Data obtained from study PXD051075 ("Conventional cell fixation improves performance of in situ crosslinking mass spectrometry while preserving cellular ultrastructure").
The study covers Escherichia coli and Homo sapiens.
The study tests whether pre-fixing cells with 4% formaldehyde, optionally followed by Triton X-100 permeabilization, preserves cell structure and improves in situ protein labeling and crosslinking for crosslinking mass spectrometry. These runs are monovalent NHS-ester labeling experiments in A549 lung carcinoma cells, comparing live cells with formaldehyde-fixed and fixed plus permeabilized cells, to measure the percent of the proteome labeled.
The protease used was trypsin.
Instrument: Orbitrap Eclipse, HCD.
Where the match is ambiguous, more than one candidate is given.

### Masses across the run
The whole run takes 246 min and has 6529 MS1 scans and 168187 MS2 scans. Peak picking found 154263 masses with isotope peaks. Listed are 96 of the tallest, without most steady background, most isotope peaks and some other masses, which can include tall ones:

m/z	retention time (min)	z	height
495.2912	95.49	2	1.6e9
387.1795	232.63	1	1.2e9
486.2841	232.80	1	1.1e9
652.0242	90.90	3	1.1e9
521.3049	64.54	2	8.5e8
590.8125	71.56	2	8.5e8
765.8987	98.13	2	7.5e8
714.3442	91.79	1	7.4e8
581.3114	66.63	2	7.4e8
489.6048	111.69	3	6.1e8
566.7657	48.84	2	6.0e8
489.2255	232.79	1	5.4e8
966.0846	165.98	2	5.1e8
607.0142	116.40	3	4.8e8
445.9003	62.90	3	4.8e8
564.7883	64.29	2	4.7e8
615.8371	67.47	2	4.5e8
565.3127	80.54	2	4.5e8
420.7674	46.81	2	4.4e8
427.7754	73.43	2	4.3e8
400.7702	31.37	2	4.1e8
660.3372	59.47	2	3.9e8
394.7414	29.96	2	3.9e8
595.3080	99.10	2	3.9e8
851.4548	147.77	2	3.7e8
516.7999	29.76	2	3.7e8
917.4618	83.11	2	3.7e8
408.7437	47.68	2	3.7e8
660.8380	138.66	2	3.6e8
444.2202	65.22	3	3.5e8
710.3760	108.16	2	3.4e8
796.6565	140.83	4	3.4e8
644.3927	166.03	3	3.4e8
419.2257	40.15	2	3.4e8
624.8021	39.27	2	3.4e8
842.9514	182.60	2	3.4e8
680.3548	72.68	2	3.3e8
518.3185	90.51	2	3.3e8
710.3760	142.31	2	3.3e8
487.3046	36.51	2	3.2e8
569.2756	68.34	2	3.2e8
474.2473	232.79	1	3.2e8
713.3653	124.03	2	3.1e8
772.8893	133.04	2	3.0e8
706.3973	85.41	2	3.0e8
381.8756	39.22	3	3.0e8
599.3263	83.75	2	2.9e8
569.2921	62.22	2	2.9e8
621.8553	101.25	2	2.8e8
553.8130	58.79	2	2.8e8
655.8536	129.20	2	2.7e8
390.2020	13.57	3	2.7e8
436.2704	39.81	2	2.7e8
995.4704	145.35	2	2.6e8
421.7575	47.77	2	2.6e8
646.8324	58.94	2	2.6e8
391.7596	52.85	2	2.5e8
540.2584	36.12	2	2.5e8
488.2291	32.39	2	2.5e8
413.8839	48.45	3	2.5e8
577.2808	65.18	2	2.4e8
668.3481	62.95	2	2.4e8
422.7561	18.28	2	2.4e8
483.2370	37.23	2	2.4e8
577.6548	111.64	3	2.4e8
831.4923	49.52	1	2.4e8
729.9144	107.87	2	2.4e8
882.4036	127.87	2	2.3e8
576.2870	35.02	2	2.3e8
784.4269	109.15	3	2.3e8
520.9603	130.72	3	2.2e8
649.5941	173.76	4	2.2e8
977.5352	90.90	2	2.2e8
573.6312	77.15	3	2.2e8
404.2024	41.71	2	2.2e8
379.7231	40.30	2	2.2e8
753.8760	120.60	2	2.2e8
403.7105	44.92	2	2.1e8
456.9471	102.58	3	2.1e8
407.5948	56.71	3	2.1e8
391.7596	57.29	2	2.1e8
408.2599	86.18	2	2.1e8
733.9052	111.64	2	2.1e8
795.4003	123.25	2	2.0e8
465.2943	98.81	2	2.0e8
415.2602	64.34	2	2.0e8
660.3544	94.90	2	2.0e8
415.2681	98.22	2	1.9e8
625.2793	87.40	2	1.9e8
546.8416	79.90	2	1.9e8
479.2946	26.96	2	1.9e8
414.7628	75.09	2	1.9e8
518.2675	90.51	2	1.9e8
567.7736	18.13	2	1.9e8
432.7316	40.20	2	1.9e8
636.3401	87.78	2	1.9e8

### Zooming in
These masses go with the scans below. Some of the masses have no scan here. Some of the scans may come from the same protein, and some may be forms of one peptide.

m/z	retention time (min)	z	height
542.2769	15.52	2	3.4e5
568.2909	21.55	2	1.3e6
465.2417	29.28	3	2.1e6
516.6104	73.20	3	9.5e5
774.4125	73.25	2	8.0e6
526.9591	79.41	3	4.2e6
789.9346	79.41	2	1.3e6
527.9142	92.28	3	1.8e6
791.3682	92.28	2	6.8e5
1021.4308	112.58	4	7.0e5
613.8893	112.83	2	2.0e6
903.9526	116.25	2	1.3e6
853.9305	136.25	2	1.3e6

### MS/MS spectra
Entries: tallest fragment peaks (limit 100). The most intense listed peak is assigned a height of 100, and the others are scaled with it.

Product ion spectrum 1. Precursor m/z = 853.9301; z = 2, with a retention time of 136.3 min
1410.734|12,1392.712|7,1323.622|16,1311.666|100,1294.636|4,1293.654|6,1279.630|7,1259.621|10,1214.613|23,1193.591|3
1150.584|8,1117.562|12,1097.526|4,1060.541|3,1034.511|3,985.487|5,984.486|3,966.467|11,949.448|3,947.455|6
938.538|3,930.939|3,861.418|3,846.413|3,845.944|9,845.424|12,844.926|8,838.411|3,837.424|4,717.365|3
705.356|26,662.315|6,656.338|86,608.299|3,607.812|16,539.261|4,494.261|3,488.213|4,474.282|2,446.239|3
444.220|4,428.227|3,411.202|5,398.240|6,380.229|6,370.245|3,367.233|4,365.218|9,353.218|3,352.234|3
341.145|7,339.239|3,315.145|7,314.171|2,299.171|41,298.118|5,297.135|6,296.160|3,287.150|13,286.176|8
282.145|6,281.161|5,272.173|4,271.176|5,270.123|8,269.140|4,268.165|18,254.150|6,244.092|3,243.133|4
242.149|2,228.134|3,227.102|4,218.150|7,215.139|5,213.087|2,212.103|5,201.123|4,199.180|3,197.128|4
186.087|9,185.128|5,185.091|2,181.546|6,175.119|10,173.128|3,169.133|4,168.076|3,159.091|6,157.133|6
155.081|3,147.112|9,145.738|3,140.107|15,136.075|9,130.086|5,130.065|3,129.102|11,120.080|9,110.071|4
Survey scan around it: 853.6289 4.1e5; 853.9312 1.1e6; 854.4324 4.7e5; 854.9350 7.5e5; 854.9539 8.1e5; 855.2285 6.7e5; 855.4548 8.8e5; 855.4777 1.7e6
Assignments: 120.08 -> Imm-F, 129.10 -> y1-H2O, 130.09 -> y1-NH3, 147.11 -> y1, 159.09 -> Imm-W, 201.12 -> y2-NH3, 218.15 -> y2, 287.15 -> a2, 297.14 -> b2-H2O, 298.12 -> b2-NH3, 315.15 -> b2, 341.15 -> int(PNE), 365.22 -> y3, 411.20 -> b3-NH3, 428.23 -> b3, 446.24 -> int(K(prop)NF), 488.21 -> int(FPNE), 494.26 -> y4, 539.26 -> b4-H2O, 608.30 -> y5, 705.36 -> y6, 837.42 -> b6-H2O, 838.41 -> b6-NH3, 844.93 -> parent-H2O 2+, 845.42 -> parent-H2O 2+ isotope, 949.45 -> y8-NH3, 966.47 -> y8, 984.49 -> b7-H2O, 1150.58 -> y9, 1279.63 -> y10, 1392.71 -> y11
Hits:
1) QWLEK(prop)NFPNEFAK - high, 90%
Source protein: Density-regulated protein (DENR, O43583)

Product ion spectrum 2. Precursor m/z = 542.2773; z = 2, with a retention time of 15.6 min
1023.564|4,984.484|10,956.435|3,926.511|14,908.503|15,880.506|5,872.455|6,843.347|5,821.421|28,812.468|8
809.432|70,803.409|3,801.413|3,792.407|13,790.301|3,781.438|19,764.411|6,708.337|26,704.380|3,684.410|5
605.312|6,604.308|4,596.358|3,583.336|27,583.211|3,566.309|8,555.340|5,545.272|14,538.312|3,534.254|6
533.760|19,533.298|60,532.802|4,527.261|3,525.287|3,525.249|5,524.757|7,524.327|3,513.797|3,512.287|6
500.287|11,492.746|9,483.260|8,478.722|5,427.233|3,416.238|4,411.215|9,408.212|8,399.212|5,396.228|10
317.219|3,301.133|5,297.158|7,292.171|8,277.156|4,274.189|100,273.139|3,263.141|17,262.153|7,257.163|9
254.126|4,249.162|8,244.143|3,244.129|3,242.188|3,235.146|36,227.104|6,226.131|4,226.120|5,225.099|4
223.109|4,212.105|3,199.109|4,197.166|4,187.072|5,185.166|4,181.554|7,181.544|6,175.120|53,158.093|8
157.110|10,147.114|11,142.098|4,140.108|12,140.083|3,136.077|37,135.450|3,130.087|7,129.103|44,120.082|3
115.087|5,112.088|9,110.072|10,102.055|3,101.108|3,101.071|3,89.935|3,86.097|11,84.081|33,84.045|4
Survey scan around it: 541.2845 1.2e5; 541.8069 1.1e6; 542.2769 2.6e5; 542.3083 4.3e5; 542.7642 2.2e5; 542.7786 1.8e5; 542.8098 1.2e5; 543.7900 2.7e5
Assignments: 84.08 -> Imm-K-NH3, 86.10 -> Imm-L/I, 101.11 -> Imm-K, 110.07 -> Imm-H, 129.10 -> y1-H2O, 130.09 -> y1-NH3, 136.08 -> Imm-Y, 147.11 -> y1, 235.15 -> a2, 263.14 -> b2, 273.14 -> y5 2+, 408.21 -> y4, 411.22 -> y7 2+, 492.75 -> y8 2+, 527.26 -> y5-H2O, 545.27 -> y5, 708.34 -> y6, 803.41 -> y7-H2O, 821.42 -> y7, 984.48 -> y8
Hits:
1) VYIYHSSSK - very high, 99%
Source protein: Integrin alpha-3 (ITGA3, P26006)

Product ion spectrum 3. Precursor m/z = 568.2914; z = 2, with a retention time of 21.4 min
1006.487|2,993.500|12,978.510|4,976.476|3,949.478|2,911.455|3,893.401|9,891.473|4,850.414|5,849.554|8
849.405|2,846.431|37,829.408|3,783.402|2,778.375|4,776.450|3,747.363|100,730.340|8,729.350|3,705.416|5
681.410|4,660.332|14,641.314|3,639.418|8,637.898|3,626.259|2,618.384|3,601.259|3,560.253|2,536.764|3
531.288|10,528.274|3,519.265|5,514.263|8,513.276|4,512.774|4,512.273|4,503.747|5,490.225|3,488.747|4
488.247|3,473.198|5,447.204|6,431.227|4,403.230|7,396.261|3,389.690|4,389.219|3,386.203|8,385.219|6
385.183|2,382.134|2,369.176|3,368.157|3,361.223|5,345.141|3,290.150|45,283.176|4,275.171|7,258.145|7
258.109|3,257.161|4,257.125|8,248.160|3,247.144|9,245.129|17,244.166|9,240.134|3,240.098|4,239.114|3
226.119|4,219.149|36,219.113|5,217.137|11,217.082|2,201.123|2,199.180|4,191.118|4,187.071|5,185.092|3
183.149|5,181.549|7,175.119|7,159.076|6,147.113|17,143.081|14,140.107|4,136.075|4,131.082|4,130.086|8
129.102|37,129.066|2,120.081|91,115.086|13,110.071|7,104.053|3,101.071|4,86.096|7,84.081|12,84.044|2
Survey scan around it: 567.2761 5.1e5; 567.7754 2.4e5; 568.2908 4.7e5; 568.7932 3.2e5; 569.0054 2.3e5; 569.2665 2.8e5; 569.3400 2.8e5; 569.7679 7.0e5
Assignments: 84.04 -> Imm-E-H2O, 84.08 -> Imm-K-NH3, 101.07 -> Imm-Q, 115.09 -> a2, 120.08 -> Imm-F, 129.10 -> y1-H2O, 130.09 -> y1-NH3, 143.08 -> b2, 147.11 -> y1, 191.12 -> int(AF-CO), 217.08 -> int(SE), 219.11 -> int(AF), 219.15 -> int(FV-CO), 240.10 -> int(EQ-H2O), 247.14 -> int(FV), 257.13 -> int(QQ), 257.16 -> y2-H2O, 258.11 -> int(EQ), 258.15 -> y2-NH3, 275.17 -> y2, 290.15 -> b3, 345.14 -> int(SEQ), 361.22 -> a4, 385.18 -> int(QQQ), 385.22 -> y3-H2O, 386.20 -> y3-NH3, 389.22 -> b4, 403.23 -> y3, 473.20 -> int(SEQQ), 488.25 -> y8-H2O 2+, 513.28 -> y4-H2O, 514.26 -> y4-NH3, 531.29 -> y4, 660.33 -> y5, 729.35 -> y6-H2O, 730.34 -> y6-NH3, 747.36 -> y6, 829.41 -> y7-NH3, 846.43 -> y7, 976.48 -> y8-NH3, 993.50 -> y8
Hits:
1) AAFVSEQQQK - very high, 99%
Source protein: Integrin alpha-3 (ITGA3, P26006)

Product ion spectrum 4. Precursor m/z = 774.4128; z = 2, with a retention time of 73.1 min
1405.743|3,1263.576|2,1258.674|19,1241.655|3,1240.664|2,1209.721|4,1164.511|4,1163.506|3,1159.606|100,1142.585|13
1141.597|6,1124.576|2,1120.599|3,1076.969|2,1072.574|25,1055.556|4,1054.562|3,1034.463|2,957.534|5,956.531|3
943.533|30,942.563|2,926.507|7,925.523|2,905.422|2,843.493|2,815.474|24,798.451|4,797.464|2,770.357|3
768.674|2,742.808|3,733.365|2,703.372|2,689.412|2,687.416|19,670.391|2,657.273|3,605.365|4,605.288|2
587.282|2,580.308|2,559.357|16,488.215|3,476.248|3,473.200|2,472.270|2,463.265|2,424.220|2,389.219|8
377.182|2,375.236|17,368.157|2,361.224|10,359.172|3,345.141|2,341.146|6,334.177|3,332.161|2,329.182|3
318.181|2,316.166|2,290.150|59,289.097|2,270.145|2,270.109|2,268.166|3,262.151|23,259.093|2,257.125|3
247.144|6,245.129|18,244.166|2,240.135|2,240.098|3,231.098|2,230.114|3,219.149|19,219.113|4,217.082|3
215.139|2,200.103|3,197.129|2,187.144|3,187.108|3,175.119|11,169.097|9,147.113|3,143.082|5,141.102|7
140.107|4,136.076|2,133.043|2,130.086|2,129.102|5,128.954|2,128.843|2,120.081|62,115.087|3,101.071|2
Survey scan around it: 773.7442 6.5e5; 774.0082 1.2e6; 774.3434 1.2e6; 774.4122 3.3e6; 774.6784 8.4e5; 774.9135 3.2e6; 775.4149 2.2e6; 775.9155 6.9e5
Against scan 3, this peptide measures about 412.24 Da heavier. Shared peaks include that scan's b2, b3 and b4. Shifted by that mass: scan 3's y1 to 559.36 (y4 here), y2 to 687.42 (y5 here), y3 to 815.47 (y6 here), y4 to 943.53 (y7 here), y5 to 1072.57 (y8 here).
Assignments: 101.07 -> Imm-Q, 115.09 -> a2, 120.08 -> Imm-F, 143.08 -> b2, 169.10 -> int(VS-H2O), 175.12 -> y1, 187.11 -> int(VS), 217.08 -> int(SE), 219.11 -> int(AF), 219.15 -> int(FV-CO), 247.14 -> int(FV), 257.13 -> int(QQ), 262.15 -> y2, 290.15 -> b3, 316.17 -> int(FVS-H2O), 318.18 -> int(AFV), 334.18 -> int(FVS), 345.14 -> int(SEQ), 361.22 -> a4, 375.24 -> y3, 389.22 -> b4, 463.27 -> y7-H2O 2+, 472.27 -> y7 2+, 473.20 -> int(SEQQ), 476.25 -> b5, 559.36 -> y4, 580.31 -> y9 2+, 587.28 -> b6-H2O, 605.29 -> b6, 670.39 -> y5-NH3, 687.42 -> y5, 703.37 -> y11 2+, 797.46 -> y6-H2O, 798.45 -> y6-NH3, 815.47 -> y6, 925.52 -> y7-H2O, 926.51 -> y7-NH3, 943.53 -> y7, 1054.56 -> y8-H2O, 1055.56 -> y8-NH3, 1072.57 -> y8, 1141.60 -> y9-H2O, 1142.59 -> y9-NH3, 1159.61 -> y9, 1240.66 -> y10-H2O, 1241.66 -> y10-NH3, 1258.67 -> y10, 1405.74 -> y11
Hits:
1) AAFVSEQQQK(prop)LSR - high, 90%
Source protein: Integrin alpha-3 (ITGA3, P26006)

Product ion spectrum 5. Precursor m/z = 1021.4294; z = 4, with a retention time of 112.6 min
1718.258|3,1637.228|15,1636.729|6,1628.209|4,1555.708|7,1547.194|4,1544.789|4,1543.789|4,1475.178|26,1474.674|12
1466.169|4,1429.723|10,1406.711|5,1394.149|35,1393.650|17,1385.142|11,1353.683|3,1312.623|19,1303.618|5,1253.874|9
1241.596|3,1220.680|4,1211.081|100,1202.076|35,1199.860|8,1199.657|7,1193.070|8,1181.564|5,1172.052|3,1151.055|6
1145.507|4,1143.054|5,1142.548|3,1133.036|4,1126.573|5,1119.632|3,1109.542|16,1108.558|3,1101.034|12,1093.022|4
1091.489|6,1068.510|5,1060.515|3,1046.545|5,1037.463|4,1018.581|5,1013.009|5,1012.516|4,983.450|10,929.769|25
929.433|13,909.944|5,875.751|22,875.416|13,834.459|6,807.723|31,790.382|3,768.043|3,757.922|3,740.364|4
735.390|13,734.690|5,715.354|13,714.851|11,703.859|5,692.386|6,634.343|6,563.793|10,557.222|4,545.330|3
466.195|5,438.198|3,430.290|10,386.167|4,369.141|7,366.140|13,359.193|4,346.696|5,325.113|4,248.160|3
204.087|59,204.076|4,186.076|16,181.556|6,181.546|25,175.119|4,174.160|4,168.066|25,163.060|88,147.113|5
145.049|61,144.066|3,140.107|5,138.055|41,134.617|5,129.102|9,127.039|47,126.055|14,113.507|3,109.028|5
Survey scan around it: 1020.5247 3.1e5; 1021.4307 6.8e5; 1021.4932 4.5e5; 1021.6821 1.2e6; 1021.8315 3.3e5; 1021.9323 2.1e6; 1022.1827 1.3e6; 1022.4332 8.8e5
Assignments: 138.06 -> ox HexNAc fragment, 144.07 -> ox HexNAc fragment, 168.07 -> ox HexNAc-2H2O, 175.12 -> y1, 186.08 -> ox HexNAc-H2O, 204.09 -> ox HexNAc, 346.70 -> y5 2+, 366.14 -> ox HexHexNAc, 430.29 -> y3, 563.79 -> y8 2+, 692.39 -> y5, 790.38 -> y6-NH3, 807.72 -> Y1 3+, 875.42 -> Y2 3+, 875.75 -> Y2 3+ isotope, 909.94 -> y14 2+, 929.43 -> Y3 3+, 929.77 -> Y3 3+ isotope, 983.45 -> Y4 3+, 1037.46 -> Y5 3+, 1108.56 -> y8-H2O, 1109.54 -> y8-NH3, 1126.57 -> y8, 1211.08 -> Y1 2+, 1241.60 -> y9, 1312.62 -> Y2 2+, 1393.65 -> b11-H2O, 1474.67 -> Y4 2+, 1475.18 -> Y4 2+ isotope, 1555.71 -> Y5 2+
Hits:
1) VWN(HexNAc2Hex9)STFIEDYRDFDRVR - high, 90%
Source protein: Integrin alpha-3 (ITGA3, P26006)

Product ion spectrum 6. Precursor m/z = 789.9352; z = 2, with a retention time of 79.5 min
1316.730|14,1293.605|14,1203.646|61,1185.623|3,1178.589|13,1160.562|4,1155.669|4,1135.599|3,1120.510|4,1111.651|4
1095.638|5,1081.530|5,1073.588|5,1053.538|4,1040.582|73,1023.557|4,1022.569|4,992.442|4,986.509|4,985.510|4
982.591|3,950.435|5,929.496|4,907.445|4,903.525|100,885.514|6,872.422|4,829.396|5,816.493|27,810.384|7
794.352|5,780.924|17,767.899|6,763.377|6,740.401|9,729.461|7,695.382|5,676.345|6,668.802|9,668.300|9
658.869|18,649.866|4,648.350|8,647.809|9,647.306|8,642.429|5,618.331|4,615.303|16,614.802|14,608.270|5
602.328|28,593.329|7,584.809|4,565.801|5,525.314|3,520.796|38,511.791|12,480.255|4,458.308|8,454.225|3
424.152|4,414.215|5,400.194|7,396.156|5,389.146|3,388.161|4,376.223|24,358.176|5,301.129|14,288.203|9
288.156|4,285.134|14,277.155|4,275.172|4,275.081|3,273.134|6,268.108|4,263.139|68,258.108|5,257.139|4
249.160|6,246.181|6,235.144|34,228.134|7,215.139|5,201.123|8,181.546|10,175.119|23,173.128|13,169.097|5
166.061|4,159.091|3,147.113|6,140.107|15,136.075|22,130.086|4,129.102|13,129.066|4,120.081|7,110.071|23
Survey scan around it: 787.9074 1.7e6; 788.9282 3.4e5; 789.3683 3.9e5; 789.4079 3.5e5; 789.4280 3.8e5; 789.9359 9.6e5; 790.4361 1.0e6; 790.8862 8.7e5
Against scan 2, this peptide measures about 495.32 Da heavier. Shared peaks include scan 2's b2. Shifted by that mass, divided by the ion's charge: scan 2's y1 to 642.43 (y5 here), y4 to 903.53 (y8 here), y5 to 1040.58 (y9 here), y5 2+ to 520.80 (y9 2+ here), y6 to 1203.65 (y10 here).
Assignments: 110.07 -> Imm-H, 136.08 -> Imm-Y, 175.12 -> y1, 235.14 -> a2, 249.16 -> int(YI-CO), 263.14 -> b2, 273.13 -> int(YH-CO), 277.16 -> int(YI), 288.20 -> y2, 301.13 -> int(YH), 376.22 -> b3, 388.16 -> int(YHS), 414.22 -> int(IYH), 458.31 -> y4, 511.79 -> y9-H2O 2+, 520.80 -> y9 2+, 602.33 -> y10 2+, 642.43 -> y5, 648.35 -> a5, 649.87 -> y11-H2O 2+, 658.87 -> y11 2+, 676.35 -> b5, 729.46 -> y6, 740.40 -> y12 2+, 763.38 -> b6, 780.92 -> parent-H2O 2+, 816.49 -> y7, 885.51 -> y8-H2O, 903.53 -> y8, 1022.57 -> y9-H2O, 1023.56 -> y9-NH3, 1040.58 -> y9, 1178.59 -> b10, 1203.65 -> y10, 1316.73 -> y11
Hits:
1) VYIYHSSSK(prop)GLLR - high, 90%
Source protein: Integrin alpha-3 (ITGA3, P26006)

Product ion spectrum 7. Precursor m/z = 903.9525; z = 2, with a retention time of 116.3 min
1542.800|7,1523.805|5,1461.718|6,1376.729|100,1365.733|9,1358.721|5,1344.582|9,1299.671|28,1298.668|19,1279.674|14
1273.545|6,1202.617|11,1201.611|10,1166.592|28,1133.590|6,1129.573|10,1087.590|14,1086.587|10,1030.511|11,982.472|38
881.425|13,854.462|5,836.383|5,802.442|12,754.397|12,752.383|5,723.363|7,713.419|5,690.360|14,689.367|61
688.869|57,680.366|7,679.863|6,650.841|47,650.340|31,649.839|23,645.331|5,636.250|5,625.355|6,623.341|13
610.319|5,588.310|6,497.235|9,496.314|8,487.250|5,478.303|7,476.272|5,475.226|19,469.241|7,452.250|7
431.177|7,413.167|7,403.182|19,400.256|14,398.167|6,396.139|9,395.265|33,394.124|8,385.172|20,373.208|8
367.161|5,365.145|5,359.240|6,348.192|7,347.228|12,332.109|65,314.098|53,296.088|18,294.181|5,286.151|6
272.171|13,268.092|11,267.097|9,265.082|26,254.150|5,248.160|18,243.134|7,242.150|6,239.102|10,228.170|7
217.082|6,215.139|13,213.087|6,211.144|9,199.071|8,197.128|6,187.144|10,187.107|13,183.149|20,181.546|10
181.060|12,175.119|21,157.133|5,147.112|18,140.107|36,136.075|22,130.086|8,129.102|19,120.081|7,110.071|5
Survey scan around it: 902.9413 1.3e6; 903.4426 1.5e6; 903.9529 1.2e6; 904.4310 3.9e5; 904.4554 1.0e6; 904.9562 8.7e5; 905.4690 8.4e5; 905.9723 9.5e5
Assignments: 120.08 -> Imm-F, 129.10 -> y1-H2O, 130.09 -> y1-NH3, 147.11 -> y1, 199.07 -> b2-H2O, 217.08 -> b2, 248.16 -> y2, 314.10 -> b3-H2O, 332.11 -> b3, 347.23 -> y3, 395.27 -> int(PLK(prop)), 403.18 -> a4, 413.17 -> b4-H2O, 431.18 -> b4, 476.27 -> y4, 496.31 -> int(PLK(prop)T), 623.34 -> y5, 625.36 -> int(PLK(prop)TE), 679.86 -> y11-H2O 2+, 680.37 -> y11-H2O 2+ isotope, 688.87 -> y11 2+, 689.37 -> y11 2+ isotope, 752.38 -> y6, 754.40 -> int(PLK(prop)TEE), 881.43 -> y7, 982.47 -> y8, 1166.59 -> y9, 1279.67 -> y10, 1358.72 -> y11-H2O, 1376.73 -> y11
Hits:
1) ESDVPLK(prop)TEEFEVTK - high, 90%
Source protein: Myeloid-derived growth factor (MYDGF, Q969H8)

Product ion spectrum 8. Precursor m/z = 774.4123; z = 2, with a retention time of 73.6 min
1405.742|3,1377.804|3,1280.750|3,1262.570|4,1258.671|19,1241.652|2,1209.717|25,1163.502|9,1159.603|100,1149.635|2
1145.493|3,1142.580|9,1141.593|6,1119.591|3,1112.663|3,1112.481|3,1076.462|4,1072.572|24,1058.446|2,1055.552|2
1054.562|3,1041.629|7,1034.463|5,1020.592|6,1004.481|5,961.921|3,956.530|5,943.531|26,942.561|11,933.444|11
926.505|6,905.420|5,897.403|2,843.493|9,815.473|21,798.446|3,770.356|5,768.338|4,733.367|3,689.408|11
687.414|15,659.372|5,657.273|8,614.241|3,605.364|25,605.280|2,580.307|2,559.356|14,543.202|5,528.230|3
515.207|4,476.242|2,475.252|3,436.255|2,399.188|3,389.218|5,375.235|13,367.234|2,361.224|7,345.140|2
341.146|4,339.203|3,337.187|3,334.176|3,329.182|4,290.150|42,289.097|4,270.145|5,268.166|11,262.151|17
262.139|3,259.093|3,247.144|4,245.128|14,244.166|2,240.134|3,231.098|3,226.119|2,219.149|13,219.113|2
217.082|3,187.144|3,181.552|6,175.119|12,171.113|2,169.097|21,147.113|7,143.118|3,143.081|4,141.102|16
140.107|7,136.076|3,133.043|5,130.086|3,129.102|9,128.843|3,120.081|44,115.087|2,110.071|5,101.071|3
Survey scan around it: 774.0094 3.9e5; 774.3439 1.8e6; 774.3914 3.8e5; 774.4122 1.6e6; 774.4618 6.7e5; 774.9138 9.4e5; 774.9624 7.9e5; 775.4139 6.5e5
The same precursor as scan 4. The peaks in common include that scan's y5, y6, y7, y8, y9, y9 2+, y10 and y11.
Assignments: 101.07 -> Imm-Q, 115.09 -> a2, 120.08 -> Imm-F, 143.08 -> b2, 175.12 -> y1, 217.08 -> int(SE), 219.11 -> int(AF), 219.15 -> int(FV-CO), 247.14 -> int(FV), 262.15 -> y2, 290.15 -> b3, 334.18 -> int(FVS), 345.14 -> int(SEQ), 361.22 -> a4, 375.24 -> y3, 389.22 -> b4, 559.36 -> y4, 580.31 -> y9 2+, 687.41 -> y5, 798.45 -> y6-NH3, 815.47 -> y6, 926.51 -> y7-NH3, 943.53 -> y7, 1054.56 -> y8-H2O, 1055.55 -> y8-NH3, 1072.57 -> y8, 1141.59 -> y9-H2O, 1142.58 -> y9-NH3, 1159.60 -> y9, 1241.65 -> y10-NH3, 1258.67 -> y10, 1405.74 -> y11
Hits:
1) AAFVSEQQQK(prop)LSR - high, 90%
Source protein: Integrin alpha-3 (ITGA3, P26006)

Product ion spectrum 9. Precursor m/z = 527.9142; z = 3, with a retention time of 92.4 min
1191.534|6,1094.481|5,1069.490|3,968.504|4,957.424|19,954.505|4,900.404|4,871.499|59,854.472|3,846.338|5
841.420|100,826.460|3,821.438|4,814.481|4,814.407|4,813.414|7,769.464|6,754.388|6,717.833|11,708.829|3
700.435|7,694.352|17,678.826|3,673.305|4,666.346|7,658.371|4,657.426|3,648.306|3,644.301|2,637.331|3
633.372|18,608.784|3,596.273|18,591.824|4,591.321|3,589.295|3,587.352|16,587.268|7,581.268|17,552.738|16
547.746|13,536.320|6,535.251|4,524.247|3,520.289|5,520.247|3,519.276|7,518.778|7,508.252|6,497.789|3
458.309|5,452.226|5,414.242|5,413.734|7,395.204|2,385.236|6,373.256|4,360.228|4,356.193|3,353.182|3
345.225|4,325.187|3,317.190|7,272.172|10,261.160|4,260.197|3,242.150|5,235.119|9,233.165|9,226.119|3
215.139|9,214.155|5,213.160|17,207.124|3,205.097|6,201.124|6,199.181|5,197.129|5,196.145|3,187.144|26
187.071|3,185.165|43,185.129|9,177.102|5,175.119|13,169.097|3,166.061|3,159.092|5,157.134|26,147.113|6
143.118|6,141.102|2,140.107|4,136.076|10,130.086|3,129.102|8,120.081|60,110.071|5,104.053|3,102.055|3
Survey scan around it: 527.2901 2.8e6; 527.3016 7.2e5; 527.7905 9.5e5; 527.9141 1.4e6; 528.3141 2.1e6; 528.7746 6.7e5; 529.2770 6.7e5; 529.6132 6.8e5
Assignments: 102.06 -> Imm-E, 104.05 -> Imm-M, 110.07 -> Imm-H, 120.08 -> Imm-F, 175.12 -> y1, 177.10 -> a2, 205.10 -> b2, 226.12 -> y3 2+, 508.25 -> y4, 547.75 -> y10 2+, 587.27 -> y11-H2O 2+, 596.27 -> y11 2+, 708.83 -> y14-H2O 2+, 717.83 -> y14 2+, 900.40 -> y8, 957.42 -> y9, 1094.48 -> y10, 1191.53 -> y11
Hits:
1) FGSVPHGGFGMGFER - very high, 99%
Source protein: Asparaginyl-tRNA synthetase (NARS2, Q96I59)
Likely also present: AIGNIELGIR (2+), giving 185.13 -> b2, 242.15 -> b3, 345.23 -> y3, 356.19 -> b4, 458.31 -> y4, 587.35 -> y5, 700.44 -> y6, 814.48 -> y7, 871.50 -> y8

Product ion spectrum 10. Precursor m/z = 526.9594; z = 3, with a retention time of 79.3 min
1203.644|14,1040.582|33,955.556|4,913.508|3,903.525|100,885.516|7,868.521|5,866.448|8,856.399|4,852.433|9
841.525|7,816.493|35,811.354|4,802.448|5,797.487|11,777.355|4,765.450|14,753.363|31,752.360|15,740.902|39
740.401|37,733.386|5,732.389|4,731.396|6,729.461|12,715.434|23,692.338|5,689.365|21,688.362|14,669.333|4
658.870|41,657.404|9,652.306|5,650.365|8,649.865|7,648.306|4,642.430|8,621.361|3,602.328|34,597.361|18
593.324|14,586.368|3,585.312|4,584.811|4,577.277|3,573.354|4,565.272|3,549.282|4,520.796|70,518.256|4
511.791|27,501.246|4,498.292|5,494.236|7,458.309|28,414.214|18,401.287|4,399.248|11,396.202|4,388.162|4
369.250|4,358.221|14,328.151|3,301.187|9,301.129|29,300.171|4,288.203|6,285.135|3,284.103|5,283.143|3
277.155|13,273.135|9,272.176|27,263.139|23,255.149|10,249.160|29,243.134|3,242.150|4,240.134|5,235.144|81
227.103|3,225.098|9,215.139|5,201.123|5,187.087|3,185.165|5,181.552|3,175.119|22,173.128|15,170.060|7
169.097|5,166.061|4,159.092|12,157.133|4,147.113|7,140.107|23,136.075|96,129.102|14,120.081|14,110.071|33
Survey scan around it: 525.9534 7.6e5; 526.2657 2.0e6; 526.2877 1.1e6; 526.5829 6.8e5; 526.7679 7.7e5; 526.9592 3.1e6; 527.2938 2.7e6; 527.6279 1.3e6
Same neutral mass as scan 6, in a different charge state and at about the same time. The peaks in common include scan 6's y7, y8, y9, y9 2+, y10, y10 2+, y11 2+ and y12 2+.
Assignments: 110.07 -> Imm-H, 136.08 -> Imm-Y, 175.12 -> y1, 225.10 -> int(HS), 235.14 -> a2, 242.15 -> int(K(prop)G), 249.16 -> int(YI-CO), 263.14 -> b2, 273.14 -> int(YH-CO), 277.16 -> int(YI), 288.20 -> y2, 301.13 -> int(YH), 388.16 -> int(YHS), 401.29 -> y3, 414.21 -> int(IYH), 458.31 -> y4, 501.25 -> int(IYHS), 511.79 -> y9-H2O 2+, 520.80 -> y9 2+, 577.28 -> int(YIYH), 593.32 -> y10-H2O 2+, 602.33 -> y10 2+, 642.43 -> y5, 649.87 -> y11-H2O 2+, 650.37 -> y11-H2O 2+ isotope, 658.87 -> y11 2+, 729.46 -> y6, 731.40 -> y12-H2O 2+, 740.40 -> y12 2+, 740.90 -> y12 2+ isotope, 816.49 -> y7, 885.52 -> y8-H2O, 903.53 -> y8, 1040.58 -> y9, 1203.64 -> y10
Hits:
1) VYIYHSSSK(prop)GLLR - high, 90%
Source protein: Integrin alpha-3 (ITGA3, P26006)

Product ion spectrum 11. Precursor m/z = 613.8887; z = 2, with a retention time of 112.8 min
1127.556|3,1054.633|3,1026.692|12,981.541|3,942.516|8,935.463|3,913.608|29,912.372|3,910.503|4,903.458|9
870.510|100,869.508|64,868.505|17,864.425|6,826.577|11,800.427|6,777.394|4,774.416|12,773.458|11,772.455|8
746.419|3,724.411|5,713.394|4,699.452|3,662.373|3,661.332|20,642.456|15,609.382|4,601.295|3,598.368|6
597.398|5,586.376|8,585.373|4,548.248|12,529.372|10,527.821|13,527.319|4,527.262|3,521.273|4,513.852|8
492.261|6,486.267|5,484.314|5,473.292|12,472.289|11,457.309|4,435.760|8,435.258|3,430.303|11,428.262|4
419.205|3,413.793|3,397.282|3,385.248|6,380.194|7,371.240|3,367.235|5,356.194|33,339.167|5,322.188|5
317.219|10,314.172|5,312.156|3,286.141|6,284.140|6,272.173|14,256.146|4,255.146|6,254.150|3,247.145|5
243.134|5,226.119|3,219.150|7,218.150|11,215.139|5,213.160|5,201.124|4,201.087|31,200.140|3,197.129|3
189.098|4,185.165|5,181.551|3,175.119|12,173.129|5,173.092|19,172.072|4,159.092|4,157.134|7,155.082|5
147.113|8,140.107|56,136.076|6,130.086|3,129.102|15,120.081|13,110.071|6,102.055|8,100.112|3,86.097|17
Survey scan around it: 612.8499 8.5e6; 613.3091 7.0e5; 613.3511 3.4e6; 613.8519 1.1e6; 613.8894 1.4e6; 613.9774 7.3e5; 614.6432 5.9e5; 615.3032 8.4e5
Assignments: 86.10 -> Imm-L/I, 102.06 -> Imm-E, 129.10 -> y1-H2O, 130.09 -> y1-NH3, 147.11 -> y1, 173.09 -> a2, 200.14 -> y2-H2O, 201.09 -> b2, 201.12 -> y2-NH3, 218.15 -> y2, 314.17 -> b3, 317.22 -> y3, 367.24 -> int(LSK(prop)-H2O), 385.25 -> int(LSK(prop)), 397.28 -> int(K(prop)LV), 413.79 -> y7 2+, 430.30 -> y4, 457.31 -> y8 2+, 484.31 -> int(SK(prop)LV), 513.85 -> y9 2+, 529.37 -> y5, 642.46 -> y6, 826.58 -> y7, 913.61 -> y8, 1026.69 -> y9
Hits:
1) AELSK(prop)LVIVAK - high, 90%
Source protein: Myeloid-derived growth factor (MYDGF, Q969H8)

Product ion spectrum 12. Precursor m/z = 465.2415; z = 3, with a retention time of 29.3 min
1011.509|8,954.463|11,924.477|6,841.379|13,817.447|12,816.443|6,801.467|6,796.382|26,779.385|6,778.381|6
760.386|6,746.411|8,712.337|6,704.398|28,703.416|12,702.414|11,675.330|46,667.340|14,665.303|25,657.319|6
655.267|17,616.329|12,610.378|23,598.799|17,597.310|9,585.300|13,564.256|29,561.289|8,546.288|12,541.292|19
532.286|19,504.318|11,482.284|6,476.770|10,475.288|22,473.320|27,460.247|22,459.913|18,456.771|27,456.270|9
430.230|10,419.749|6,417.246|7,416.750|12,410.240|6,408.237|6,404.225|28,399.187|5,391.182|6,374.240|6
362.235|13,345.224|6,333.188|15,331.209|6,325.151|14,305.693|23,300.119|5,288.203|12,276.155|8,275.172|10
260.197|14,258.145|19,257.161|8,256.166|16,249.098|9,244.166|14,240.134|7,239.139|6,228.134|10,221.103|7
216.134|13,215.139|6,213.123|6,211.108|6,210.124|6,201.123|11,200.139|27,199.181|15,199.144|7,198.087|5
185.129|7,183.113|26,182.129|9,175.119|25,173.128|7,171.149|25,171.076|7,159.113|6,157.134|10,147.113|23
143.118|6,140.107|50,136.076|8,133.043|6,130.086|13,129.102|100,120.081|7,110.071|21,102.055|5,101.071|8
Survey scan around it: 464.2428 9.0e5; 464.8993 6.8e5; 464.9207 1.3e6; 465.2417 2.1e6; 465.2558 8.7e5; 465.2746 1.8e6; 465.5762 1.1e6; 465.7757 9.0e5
Assignments: 102.06 -> Imm-E, 133.04 -> Imm-C(cam), 175.12 -> y1, 182.13 -> b2-H2O, 183.11 -> b2-NH3, 200.14 -> b2, 333.19 -> y3, 399.19 -> b4-NH3, 404.23 -> y4, 430.23 -> y8-H2O 2+, 564.26 -> y5, 616.33 -> b6, 665.30 -> y6, 778.38 -> y7
Hits:
1) AKSETVLTC(cam)ATGR - very high, 99%
Source protein: Integrin alpha-3 (ITGA3, P26006)
Likely also present: VVANSKESYELR (3+), giving 199.14 -> b2, 288.20 -> y2, 417.25 -> y3, 667.34 -> y5, 796.38 -> y6, 924.48 -> y7, 1011.51 -> y8

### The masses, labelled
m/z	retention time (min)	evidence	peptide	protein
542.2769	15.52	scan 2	VYIYHSSSK	ITGA3
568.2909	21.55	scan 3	AAFVSEQQQK	ITGA3
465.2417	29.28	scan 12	AKSETVLTC(cam)ATGR	ITGA3
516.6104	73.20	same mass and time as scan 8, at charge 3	AAFVSEQQQK(prop)LSR	ITGA3
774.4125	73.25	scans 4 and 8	AAFVSEQQQK(prop)LSR	ITGA3
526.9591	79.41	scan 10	VYIYHSSSK(prop)GLLR	ITGA3
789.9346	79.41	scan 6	VYIYHSSSK(prop)GLLR	ITGA3
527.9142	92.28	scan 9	FGSVPHGGFGMGFER	NARS2
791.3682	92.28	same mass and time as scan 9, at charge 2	FGSVPHGGFGMGFER	NARS2
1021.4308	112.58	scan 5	VWN(HexNAc2Hex9)STFIEDYRDFDRVR	ITGA3
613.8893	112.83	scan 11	AELSK(prop)LVIVAK	MYDGF
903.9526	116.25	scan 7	ESDVPLK(prop)TEEFEVTK	MYDGF
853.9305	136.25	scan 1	QWLEK(prop)NFPNEFAK	DENR

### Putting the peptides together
- Scans 2, 3, 4, 5, 6, 8, 10 and 12: 6 peptides of Integrin alpha-3 (ITGA3, P26006). These scans cover residues 399-411, 629-641, 896-908 and 933-949 of its 1051 residues.
- Scans 7 and 11: 2 peptides of Myeloid-derived growth factor (MYDGF, Q969H8). These scans cover residues 131-145 and 157-167 of its 173 residues.